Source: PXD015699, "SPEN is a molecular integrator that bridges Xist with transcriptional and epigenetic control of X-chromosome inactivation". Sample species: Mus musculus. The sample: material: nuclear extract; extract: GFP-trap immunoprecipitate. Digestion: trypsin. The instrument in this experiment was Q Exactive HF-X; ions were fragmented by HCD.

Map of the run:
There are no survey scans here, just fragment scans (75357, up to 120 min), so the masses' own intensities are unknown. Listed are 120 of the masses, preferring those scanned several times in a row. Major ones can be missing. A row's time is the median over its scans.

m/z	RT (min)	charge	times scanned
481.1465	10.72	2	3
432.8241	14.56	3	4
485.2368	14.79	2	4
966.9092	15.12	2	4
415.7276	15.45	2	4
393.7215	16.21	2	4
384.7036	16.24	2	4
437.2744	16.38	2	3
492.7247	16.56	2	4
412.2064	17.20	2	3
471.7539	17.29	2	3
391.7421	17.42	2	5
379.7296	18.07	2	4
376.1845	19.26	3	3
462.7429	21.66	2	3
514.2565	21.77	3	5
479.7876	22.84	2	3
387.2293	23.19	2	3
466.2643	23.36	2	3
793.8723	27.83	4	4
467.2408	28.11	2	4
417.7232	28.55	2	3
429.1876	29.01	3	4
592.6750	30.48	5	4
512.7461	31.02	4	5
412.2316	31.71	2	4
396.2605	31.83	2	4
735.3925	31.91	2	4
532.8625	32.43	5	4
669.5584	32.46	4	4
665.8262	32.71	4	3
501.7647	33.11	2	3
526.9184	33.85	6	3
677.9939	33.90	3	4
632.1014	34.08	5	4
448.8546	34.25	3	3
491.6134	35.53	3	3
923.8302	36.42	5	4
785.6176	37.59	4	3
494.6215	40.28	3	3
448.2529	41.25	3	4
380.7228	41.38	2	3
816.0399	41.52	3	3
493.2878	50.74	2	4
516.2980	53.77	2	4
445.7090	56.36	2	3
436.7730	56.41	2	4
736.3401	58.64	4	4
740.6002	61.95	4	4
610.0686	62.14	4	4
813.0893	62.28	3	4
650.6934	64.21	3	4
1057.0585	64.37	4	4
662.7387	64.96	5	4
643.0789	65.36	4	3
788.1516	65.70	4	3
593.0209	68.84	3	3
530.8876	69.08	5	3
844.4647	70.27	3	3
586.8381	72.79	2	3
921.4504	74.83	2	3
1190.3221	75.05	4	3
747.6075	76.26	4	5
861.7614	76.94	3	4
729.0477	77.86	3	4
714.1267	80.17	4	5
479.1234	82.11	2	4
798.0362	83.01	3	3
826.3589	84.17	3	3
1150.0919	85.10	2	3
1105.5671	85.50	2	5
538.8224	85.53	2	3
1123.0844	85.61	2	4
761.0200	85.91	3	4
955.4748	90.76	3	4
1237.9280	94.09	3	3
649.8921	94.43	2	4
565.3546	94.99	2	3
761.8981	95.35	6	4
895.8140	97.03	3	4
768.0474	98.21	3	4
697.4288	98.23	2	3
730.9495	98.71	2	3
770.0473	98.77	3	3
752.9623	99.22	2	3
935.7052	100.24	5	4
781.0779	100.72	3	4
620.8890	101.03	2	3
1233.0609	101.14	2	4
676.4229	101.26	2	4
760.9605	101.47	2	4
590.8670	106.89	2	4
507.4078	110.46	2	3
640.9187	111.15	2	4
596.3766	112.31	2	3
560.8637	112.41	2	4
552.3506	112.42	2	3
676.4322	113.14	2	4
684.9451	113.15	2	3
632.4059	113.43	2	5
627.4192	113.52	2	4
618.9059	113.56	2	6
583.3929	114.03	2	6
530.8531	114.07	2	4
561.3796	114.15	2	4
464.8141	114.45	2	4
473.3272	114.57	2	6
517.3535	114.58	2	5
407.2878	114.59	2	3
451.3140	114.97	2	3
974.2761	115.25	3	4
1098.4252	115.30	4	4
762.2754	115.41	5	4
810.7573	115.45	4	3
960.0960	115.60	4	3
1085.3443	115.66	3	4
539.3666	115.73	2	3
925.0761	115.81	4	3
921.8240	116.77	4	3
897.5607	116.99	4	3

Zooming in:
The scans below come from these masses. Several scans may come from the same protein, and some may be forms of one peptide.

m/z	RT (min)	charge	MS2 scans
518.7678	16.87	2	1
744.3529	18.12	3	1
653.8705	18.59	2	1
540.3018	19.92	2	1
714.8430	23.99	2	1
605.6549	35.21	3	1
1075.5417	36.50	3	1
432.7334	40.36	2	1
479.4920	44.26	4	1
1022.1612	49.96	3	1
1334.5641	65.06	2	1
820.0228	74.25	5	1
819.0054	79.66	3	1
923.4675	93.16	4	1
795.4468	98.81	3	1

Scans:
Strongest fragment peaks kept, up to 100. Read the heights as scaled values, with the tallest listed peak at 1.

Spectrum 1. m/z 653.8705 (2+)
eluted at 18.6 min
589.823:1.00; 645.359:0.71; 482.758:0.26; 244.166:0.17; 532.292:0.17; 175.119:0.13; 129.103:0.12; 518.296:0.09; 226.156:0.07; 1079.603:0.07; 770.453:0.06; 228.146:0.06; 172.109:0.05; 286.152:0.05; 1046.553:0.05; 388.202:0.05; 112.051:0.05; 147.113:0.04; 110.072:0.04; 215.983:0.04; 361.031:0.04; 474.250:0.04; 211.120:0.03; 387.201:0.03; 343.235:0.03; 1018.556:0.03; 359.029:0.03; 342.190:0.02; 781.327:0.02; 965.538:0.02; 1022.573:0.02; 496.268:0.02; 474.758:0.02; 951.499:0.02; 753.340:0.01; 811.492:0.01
Interpreted peaks:
- y1, 147.113
- y2, 244.166
- y3, 343.235
- y10, 1022.573
- y11, 1079.603
- b2, 228.146
- b4, 342.190
- b6, 496.268
- b10^2, 482.758
- b11^2, 532.292
- y1-H2O, 129.103
- y2-H2O, 226.156
- b2-NH3, 211.120
- b10-NH3^2, 474.250
- b11-NH3, 1046.553
- precursor-NH3^2, 645.359
Best match: GR(me)GGPGPSQRVPK
Posterior probability: 0.90

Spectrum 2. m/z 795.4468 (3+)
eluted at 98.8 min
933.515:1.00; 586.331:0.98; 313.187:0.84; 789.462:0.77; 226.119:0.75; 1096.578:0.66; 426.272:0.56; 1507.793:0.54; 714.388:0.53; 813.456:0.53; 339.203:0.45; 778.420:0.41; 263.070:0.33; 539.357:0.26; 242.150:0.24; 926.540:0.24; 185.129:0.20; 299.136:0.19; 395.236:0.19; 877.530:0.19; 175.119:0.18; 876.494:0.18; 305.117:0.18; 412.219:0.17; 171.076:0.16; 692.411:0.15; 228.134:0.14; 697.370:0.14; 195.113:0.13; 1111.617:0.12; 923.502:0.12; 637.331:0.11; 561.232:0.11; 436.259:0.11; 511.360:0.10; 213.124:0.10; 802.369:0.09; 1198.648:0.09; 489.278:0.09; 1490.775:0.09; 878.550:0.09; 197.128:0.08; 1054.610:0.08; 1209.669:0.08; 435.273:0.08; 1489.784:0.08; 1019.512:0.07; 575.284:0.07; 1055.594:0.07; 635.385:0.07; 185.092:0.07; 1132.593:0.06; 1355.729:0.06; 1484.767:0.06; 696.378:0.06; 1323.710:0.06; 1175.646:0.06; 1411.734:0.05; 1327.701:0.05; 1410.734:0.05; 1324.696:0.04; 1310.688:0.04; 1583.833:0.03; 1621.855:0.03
Interpreted peaks:
- y1, 175.119
- y3, 435.273
- y5, 635.385
- y6, 692.411
- y7, 789.462
- y7^2, 395.236
- y8, 876.494
- y9, 933.515
- y10, 1096.578
- y11, 1209.669
- y12, 1323.710
- y13, 1410.734
- y14, 1507.793
- y17^2, 923.502
- b2, 185.129
- b3, 313.187
- b4, 426.272
- b5, 539.357
- y14-H2O, 1489.784
- y14-NH3, 1490.775
- a5, 511.360
- internal PS, 185.092
- internal PQ, 226.119
- internal NL, 228.134
- internal LQ, 242.150
- internal PSN, 299.136
- internal LPQ, 339.203
- internal IPSN, 412.219
- internal PQIP, 436.259
- internal PSNLY, 575.284
- internal PQIPSN, 637.331
- y13 iso1, 1411.734
Best match: ALQILPQIPSNLYGSPGSIFIR
Posterior probability: 0.99

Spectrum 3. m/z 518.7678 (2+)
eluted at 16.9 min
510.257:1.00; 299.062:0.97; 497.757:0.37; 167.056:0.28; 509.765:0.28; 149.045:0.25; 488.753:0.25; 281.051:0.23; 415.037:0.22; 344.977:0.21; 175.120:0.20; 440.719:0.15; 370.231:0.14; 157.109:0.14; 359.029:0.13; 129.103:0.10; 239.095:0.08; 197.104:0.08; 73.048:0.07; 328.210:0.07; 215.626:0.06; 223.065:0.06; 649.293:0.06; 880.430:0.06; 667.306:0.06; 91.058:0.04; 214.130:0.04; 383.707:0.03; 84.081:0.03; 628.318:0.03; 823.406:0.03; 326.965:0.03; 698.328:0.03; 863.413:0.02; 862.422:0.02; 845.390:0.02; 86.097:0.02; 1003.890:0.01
Interpreted peaks:
- y1, 175.120
- y5, 667.306
- y6, 823.406
- b2, 214.130
- b3, 370.231
- b5, 628.318
- b7, 862.422
- y1-H2O, 157.109
- y5-H2O, 649.293
- b2-NH3, 197.104
- b6-NH3, 698.328
- b7-NH3, 845.390
- precursor-H2O^2, 509.765
- precursor-NH3^2, 510.257
Best match: GRREESFR
Posterior probability: 0.95

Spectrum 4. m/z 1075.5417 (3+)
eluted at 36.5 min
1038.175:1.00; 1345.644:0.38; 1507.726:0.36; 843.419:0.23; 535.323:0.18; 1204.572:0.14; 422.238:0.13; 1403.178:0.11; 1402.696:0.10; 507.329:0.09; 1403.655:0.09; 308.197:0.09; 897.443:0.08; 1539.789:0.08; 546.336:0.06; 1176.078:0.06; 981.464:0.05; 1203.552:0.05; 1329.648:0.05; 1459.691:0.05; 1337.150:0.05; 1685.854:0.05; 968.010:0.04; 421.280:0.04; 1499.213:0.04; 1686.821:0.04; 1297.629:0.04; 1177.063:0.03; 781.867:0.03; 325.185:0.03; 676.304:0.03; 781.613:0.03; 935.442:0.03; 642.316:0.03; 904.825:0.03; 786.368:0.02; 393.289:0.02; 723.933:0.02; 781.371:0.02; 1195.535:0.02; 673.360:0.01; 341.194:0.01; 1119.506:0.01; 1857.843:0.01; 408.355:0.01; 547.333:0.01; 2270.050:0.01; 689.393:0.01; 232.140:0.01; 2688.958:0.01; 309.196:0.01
Interpreted peaks:
- y6, 676.304
- y15, 1685.854
- y15^2, 843.419
- y17, 1857.843
- y22^2, 1176.078
- y23^2, 1204.572
- y26^2, 1345.644
- y27^2, 1402.696
- y29^2, 1507.726
- b3, 308.197
- b4, 421.280
- b5, 535.323
- b7, 689.393
- b16, 1539.789
- y26-NH3^2, 1337.150
- y29-NH3^2, 1499.213
- a5, 507.329
- internal PLN, 325.185
- internal PPLN, 422.238
Best match: IPPLNPGQGPGPNKGDTRGPPNHHLGPMSER
Posterior probability: 0.90

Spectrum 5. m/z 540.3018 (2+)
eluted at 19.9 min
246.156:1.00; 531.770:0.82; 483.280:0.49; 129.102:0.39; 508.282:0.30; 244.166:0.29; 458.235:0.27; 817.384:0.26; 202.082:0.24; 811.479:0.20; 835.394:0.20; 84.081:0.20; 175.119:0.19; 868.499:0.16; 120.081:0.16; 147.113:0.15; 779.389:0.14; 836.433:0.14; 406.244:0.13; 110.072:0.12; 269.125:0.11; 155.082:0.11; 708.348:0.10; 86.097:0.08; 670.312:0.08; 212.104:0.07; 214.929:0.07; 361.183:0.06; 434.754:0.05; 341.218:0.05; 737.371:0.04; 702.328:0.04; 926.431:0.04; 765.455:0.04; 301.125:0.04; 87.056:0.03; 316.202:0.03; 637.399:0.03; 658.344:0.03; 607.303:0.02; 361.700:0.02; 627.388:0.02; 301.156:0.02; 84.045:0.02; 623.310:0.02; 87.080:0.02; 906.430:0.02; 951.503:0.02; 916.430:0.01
Relative to scan 1, this peptide measures about 227.14 Da lighter. The peaks in common include scan 1's y1 and y2. Shifted by that mass: scan 1's b6 to 269.125 (b4 here).
Interpreted peaks:
- y1, 147.113
- y2, 244.166
- y5, 627.388
- y7, 811.479
- y7^2, 406.244
- y8, 868.499
- y8^2, 434.754
- y9^2, 483.280
- b3, 212.104
- b4, 269.125
- b8, 737.371
- b9, 836.433
- y1-H2O, 129.102
- a2, 87.056
- immonium Q-NH3, 84.045
- immonium K-NH3, 84.081
Best match: GGPGPSQRVPK
Posterior probability: 0.99

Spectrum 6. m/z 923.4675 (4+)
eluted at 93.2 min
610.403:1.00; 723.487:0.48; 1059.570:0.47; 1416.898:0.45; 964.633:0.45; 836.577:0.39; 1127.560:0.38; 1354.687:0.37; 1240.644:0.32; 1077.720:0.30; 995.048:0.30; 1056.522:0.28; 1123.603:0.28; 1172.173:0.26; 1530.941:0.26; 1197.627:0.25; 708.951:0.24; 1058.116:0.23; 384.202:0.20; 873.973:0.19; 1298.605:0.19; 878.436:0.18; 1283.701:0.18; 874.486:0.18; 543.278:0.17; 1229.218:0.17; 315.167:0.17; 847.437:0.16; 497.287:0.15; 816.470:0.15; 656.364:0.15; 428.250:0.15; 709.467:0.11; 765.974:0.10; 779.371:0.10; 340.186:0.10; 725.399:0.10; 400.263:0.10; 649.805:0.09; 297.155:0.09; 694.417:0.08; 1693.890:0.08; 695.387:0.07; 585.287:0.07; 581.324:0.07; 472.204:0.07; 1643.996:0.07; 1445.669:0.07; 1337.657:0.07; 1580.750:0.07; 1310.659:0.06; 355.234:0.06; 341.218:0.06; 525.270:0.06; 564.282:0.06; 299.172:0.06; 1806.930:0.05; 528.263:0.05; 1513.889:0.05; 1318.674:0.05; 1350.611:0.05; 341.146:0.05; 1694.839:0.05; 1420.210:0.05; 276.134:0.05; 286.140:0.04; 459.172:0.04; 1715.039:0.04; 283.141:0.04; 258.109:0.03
Interpreted peaks:
- y13^2, 816.470
- y16^2, 995.048
- y17^2, 1059.570
- y18^2, 1123.603
- y21^2, 1318.674
- b3, 384.202
- b4, 497.287
- b6, 725.399
- b9^2, 528.263
- b11, 1298.605
- b11^2, 649.805
- b12, 1445.669
Best match: FVHLLDQSDQDFQEELDLMKMREEVITLIR
Posterior probability: 0.90

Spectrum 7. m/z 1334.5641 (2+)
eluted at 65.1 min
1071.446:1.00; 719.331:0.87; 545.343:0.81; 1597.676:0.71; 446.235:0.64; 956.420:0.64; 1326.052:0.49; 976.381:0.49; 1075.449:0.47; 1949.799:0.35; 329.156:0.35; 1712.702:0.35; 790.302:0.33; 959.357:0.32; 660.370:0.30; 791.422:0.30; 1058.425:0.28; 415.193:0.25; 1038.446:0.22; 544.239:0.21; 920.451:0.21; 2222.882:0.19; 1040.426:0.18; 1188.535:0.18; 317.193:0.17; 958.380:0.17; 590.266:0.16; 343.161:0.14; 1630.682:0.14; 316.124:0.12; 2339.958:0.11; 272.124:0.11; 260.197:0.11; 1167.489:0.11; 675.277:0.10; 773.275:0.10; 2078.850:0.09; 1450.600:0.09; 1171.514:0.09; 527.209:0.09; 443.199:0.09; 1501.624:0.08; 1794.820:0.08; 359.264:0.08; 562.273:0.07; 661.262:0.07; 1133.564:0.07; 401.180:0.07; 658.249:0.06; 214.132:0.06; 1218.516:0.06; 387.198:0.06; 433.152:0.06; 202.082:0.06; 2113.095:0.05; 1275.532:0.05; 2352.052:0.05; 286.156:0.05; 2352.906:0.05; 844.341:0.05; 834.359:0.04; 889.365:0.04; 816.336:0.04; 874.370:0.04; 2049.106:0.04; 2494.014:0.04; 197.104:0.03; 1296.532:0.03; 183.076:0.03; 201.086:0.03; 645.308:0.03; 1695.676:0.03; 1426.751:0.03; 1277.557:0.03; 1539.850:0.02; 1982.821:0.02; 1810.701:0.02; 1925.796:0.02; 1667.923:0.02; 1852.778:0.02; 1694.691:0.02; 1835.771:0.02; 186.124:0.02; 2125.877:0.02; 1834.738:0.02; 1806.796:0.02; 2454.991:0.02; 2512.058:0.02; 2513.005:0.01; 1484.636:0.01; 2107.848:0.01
Interpreted peaks:
- y3, 317.193
- y4, 446.235
- y7, 719.331
- y8, 834.359
- y10, 1038.446
- y11, 1167.489
- y12, 1296.532
- y14, 1450.600
- y15, 1597.676
- y16, 1712.702
- y20, 2078.850
- y22, 2339.958
- y23, 2454.991
- b2, 214.132
- b3, 329.156
- b4, 443.199
- b5, 590.266
- b9, 956.420
- b10, 1071.446
- b11, 1218.516
- b12, 1275.532
- b14, 1501.624
- b15, 1630.682
- b18, 1949.799
- b20, 2107.848
- b21, 2222.882
- b24, 2494.014
- y5-NH3, 544.239
- y16-H2O, 1694.691
- y16-NH3, 1695.676
- y17-NH3, 1810.701
- b2-NH3, 197.104
- a5, 562.273
- precursor-NH3^2, 1326.052
- internal EA-H2O, 183.076
- internal EA, 201.086
- internal EAA, 272.124
Best match: GRDNFPGPDDFGPEEGFDASDEAAR
Posterior probability: 0.99

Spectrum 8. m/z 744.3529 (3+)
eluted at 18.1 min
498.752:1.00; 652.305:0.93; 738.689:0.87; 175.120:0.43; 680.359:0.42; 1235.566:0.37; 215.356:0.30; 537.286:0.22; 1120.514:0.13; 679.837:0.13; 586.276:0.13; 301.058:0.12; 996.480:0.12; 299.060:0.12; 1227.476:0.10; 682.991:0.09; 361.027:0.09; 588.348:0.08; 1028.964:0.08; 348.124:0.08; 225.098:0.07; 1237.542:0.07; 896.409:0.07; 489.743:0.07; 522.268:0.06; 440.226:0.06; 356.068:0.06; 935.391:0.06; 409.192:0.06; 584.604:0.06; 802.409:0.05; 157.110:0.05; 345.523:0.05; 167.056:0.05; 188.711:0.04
Interpreted peaks:
- y1, 175.120
- y7, 802.409
- y9, 996.480
- y9^2, 498.752
- y16^2, 896.409
- b4, 440.226
- b5, 537.286
- b6, 652.305
- b10, 1120.514
- b11, 1235.566
- b19^2, 1028.964
- y1-H2O, 157.110
- y9-H2O^2, 489.743
- precursor-NH3^3, 738.689
- internal HS, 225.098
Best match: DAPRPDHPPHDGHSPASRER
Posterior probability: 0.90

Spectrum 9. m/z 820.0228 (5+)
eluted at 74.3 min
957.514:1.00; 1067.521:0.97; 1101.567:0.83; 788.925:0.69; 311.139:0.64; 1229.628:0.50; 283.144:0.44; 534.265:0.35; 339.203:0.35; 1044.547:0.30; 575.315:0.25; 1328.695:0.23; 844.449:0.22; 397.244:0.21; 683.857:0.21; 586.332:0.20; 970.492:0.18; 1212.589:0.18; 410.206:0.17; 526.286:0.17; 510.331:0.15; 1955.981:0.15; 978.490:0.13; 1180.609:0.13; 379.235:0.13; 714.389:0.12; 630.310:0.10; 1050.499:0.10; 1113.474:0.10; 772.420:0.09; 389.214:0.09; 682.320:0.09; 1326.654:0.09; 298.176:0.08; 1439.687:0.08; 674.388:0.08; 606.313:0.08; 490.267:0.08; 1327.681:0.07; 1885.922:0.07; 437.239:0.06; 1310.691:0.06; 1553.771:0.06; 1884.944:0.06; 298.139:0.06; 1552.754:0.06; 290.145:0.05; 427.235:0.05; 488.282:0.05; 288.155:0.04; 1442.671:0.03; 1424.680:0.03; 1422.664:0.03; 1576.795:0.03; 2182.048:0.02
Interpreted peaks:
- y11, 1067.521
- y11^2, 534.265
- y12, 1180.609
- y13^3, 427.235
- y14^2, 683.857
- y16^2, 788.925
- y16^3, 526.286
- y21^3, 714.389
- b6, 630.310
- b17, 1884.944
- b18, 1955.981
- b18^2, 978.490
- b20, 2182.048
- y11-NH3, 1050.499
- y17-NH3^2, 844.449
- b13-NH3, 1424.680
- b14-H2O, 1552.754
- internal APE, 298.139
- internal PIS, 298.176
- internal PIQ, 339.203
- internal PISV, 397.244
- internal PEPI, 437.239
- internal PISVI, 510.331
Best match: ATTENLLNLVDQEERSAAPEPIQPISVIPGSGGEKGNHK
Posterior probability: 0.60

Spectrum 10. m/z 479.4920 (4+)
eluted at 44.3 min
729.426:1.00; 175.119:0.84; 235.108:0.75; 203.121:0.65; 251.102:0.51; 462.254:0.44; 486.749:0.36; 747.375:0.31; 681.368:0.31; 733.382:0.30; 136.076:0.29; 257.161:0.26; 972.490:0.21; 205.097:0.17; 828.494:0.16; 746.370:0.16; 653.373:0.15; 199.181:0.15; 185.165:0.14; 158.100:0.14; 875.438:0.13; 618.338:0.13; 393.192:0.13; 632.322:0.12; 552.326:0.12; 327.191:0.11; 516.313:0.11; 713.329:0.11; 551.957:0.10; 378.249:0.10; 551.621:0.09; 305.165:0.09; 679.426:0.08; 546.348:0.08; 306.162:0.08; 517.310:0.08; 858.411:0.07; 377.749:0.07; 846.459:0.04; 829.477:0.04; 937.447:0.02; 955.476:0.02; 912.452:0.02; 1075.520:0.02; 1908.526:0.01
Interpreted peaks:
- y1, 175.119
- y4, 618.338
- y5, 747.375
- y6, 875.438
- y7, 972.490
- y7^2, 486.749
- y6-NH3, 858.411
Best match: EFEGRGGPLPQEEKWR
Posterior probability: 0.90

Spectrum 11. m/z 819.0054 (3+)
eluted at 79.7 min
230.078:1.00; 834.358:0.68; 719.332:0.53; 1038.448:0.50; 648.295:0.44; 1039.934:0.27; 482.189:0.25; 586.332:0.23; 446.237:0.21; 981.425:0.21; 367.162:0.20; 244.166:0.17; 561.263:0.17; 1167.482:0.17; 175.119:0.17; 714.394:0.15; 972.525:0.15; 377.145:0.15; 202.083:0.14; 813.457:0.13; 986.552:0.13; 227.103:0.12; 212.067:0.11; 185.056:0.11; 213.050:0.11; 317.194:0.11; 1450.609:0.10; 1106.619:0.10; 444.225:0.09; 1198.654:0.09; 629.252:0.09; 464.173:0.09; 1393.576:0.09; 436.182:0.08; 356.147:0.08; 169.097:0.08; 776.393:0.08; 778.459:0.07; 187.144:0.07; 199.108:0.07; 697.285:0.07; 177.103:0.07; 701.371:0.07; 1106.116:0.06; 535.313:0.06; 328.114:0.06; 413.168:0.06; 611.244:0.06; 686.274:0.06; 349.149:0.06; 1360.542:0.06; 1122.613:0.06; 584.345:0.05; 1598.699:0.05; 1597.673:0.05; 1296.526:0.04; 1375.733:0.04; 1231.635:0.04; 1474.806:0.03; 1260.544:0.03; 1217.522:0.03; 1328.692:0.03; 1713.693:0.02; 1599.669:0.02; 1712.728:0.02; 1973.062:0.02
Compared with scan 7, this peptide measures about 213.12 Da lighter. The peaks in common include scan 7's y4, y7, y8, y10, y11, y12, y14 and y15. Moved by the same mass: scan 7's b4 to 230.078 (b2 here), b5 to 377.145 (b3 here).
Interpreted peaks:
- y1, 175.119
- y3, 317.194
- y4, 446.237
- y5, 561.263
- y6, 648.295
- y7, 719.332
- y8, 834.358
- y9, 981.425
- y10, 1038.448
- y11, 1167.482
- y12, 1296.526
- y13, 1393.576
- y14, 1450.609
- y15, 1597.673
- y20^2, 1039.934
- b2, 230.078
- b3, 377.145
- b2-H2O, 212.067
- b2-NH3, 213.050
- b6-NH3, 611.244
- a2, 202.083
- a3, 349.149
- internal PE-CO, 199.108
- internal PE, 227.103
- internal PDD, 328.114
- internal PEE, 356.147
- internal PGPD, 367.162
- internal GPEE, 413.168
- internal PGPDD, 482.189
- internal PGPDDF, 629.252
Best match: DNFPGPDDFGPEEGFDASDEAAR
Posterior probability: 0.99

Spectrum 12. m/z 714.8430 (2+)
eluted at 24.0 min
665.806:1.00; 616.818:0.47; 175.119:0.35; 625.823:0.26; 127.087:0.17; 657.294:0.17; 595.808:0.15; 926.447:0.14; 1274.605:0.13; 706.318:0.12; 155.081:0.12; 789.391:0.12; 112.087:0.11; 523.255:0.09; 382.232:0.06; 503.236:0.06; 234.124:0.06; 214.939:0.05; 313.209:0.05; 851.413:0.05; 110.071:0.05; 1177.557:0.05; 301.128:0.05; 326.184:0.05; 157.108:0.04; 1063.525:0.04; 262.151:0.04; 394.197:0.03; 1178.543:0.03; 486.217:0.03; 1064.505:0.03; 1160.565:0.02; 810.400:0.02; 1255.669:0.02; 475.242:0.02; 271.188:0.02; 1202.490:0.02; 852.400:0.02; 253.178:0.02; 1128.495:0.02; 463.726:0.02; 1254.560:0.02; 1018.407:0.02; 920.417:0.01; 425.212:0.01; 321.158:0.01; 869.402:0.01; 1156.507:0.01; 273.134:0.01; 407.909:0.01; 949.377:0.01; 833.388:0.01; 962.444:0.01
Interpreted peaks:
- y1, 175.119
- y7, 789.391
- y8, 926.447
- y8^2, 463.726
- y10, 1177.557
- y11, 1274.605
- b2, 155.081
- b5, 503.236
- b8, 810.400
- b12, 1254.560
- y1-H2O, 157.108
- y9-H2O^2, 523.255
- b3-H2O, 234.124
- a2, 127.087
- a5, 475.242
- internal PNHH, 486.217
- immonium H, 110.071
- immonium R-NH3, 112.087
Best match: GPPNHHLGPMSER
Posterior probability: 0.99

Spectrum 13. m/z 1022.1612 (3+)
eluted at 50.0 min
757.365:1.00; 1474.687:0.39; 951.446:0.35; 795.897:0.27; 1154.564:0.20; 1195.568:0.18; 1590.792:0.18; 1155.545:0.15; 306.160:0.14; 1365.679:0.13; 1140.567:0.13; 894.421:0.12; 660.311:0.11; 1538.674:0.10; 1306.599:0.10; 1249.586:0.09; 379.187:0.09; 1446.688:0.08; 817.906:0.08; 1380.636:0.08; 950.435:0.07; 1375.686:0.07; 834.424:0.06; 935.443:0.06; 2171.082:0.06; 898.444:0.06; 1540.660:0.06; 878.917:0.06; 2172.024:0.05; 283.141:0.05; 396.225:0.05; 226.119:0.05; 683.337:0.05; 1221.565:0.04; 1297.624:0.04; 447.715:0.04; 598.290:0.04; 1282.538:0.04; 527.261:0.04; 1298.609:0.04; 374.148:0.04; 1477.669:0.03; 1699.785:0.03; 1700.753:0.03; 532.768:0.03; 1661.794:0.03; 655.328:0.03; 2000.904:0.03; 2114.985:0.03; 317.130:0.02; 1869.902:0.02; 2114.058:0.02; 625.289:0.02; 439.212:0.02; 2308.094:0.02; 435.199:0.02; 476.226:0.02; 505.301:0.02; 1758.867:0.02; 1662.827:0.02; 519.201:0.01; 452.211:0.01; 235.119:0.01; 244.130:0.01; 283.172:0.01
Interpreted peaks:
- y2, 306.160
- y3, 435.199
- y5, 660.311
- y6, 757.365
- y6^2, 379.187
- y7, 894.421
- y7^2, 447.715
- y8, 951.446
- y8^2, 476.226
- y9^2, 532.768
- y10, 1195.568
- y10^2, 598.290
- y12, 1365.679
- y12^2, 683.337
- y14, 1590.792
- y14^2, 795.897
- y15, 1661.794
- y16, 1758.867
- y24^2, 1297.624
- b3, 317.130
- b4, 374.148
- b7, 625.289
- b12, 1249.586
- b13, 1306.599
- b15, 1474.687
- b17, 1699.785
- b18^2, 878.917
- b19, 1869.902
- b19^2, 935.443
- b20, 2000.904
- b21, 2114.058
- b22, 2171.082
- b23, 2308.094
- b23^2, 1154.564
- a15, 1446.688
- internal PQ, 226.119
- internal HP, 235.119
- internal QGP, 283.141
- internal PQGL, 396.225
- internal MIGH, 439.212
- internal PPQE, 452.211
- internal PQGLM, 527.261
Best match: GMQGPPGPRENQGPAPQGLMIGHPPQEMR
Posterior probability: 0.99

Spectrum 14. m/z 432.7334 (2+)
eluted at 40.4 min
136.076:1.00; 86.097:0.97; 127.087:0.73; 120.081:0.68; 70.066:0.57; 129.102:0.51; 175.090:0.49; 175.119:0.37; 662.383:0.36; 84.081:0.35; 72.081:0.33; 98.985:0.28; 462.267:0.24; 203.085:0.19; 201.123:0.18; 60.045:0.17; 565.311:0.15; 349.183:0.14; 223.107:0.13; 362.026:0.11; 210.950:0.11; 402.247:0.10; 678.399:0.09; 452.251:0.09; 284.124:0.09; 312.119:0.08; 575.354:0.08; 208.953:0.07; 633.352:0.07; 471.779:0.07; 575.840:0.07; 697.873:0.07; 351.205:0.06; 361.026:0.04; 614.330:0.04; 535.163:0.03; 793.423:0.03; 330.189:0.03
Interpreted peaks:
- y1, 175.119
- y3, 349.183
- y4, 462.267
- y5, 575.354
- y6, 662.383
- y7, 793.423
- b2, 203.085
- a2, 175.090
- immonium S, 60.045
- immonium L/I, 86.097
Best match: AMSLLSSR
Posterior probability: 0.99

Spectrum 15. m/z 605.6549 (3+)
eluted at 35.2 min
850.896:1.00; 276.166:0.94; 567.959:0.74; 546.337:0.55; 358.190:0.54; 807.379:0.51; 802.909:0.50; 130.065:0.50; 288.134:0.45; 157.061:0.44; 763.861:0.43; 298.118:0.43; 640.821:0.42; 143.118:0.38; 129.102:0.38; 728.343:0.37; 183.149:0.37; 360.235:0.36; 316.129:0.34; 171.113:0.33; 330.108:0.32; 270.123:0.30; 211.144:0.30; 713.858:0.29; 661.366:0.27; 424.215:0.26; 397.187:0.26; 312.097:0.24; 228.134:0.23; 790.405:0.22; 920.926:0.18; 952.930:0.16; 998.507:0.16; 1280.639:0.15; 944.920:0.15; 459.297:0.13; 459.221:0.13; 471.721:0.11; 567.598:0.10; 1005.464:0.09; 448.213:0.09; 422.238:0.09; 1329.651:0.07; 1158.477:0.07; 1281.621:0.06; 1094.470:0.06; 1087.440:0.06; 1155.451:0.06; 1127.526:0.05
Interpreted peaks:
- y2, 276.166
- y4, 448.213
- y10, 998.507
- y13, 1280.639
- y13^2, 640.821
- y16^2, 802.909
- y17^3, 567.959
- b2, 211.144
- a2, 183.149
Best match: IPPLNPGQGPGPNKGDTR
Posterior probability: 0.90

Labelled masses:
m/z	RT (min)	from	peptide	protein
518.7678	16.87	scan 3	GRREESFR	Wdr33
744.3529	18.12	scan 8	DAPRPDHPPHDGHSPASRER	Wdr33
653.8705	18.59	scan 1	GR(me)GGPGPSQRVPK	Wdr33
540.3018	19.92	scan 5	GGPGPSQRVPK	Wdr33
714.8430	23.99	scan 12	GPPNHHLGPMSER	Wdr33
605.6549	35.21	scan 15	IPPLNPGQGPGPNKGDTR	Wdr33
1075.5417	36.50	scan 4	IPPLNPGQGPGPNKGDTRGPPNHHLGPMSER	Wdr33
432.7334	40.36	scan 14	AMSLLSSR	Setx
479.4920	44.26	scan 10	EFEGRGGPLPQEEKWR	Wdr33
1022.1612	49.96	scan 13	GMQGPPGPRENQGPAPQGLMIGHPPQEMR	Wdr33
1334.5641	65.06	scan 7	GRDNFPGPDDFGPEEGFDASDEAAR	Wdr33
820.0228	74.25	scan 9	ATTENLLNLVDQEERSAAPEPIQPISVIPGSGGEKGNHK (uncertain)	Tab3, if the peptide is right
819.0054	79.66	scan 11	DNFPGPDDFGPEEGFDASDEAAR	Wdr33
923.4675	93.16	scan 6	FVHLLDQSDQDFQEELDLMKMREEVITLIR	Iqgap1
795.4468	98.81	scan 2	ALQILPQIPSNLYGSPGSIFIR	Tab3

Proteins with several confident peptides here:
- Scans 1, 3, 4, 5, 7, 8, 10, 11, 12, 13 and 15: 11 peptides of pre-mRNA 3' end processing protein WDR33 (Wdr33, Q8K4P0). These scans cover residues 777-805, 937-967, 1024-1039, 1091-1098, 1113-1137, 1191-1210 and 1255-1267 of its 1330 residues.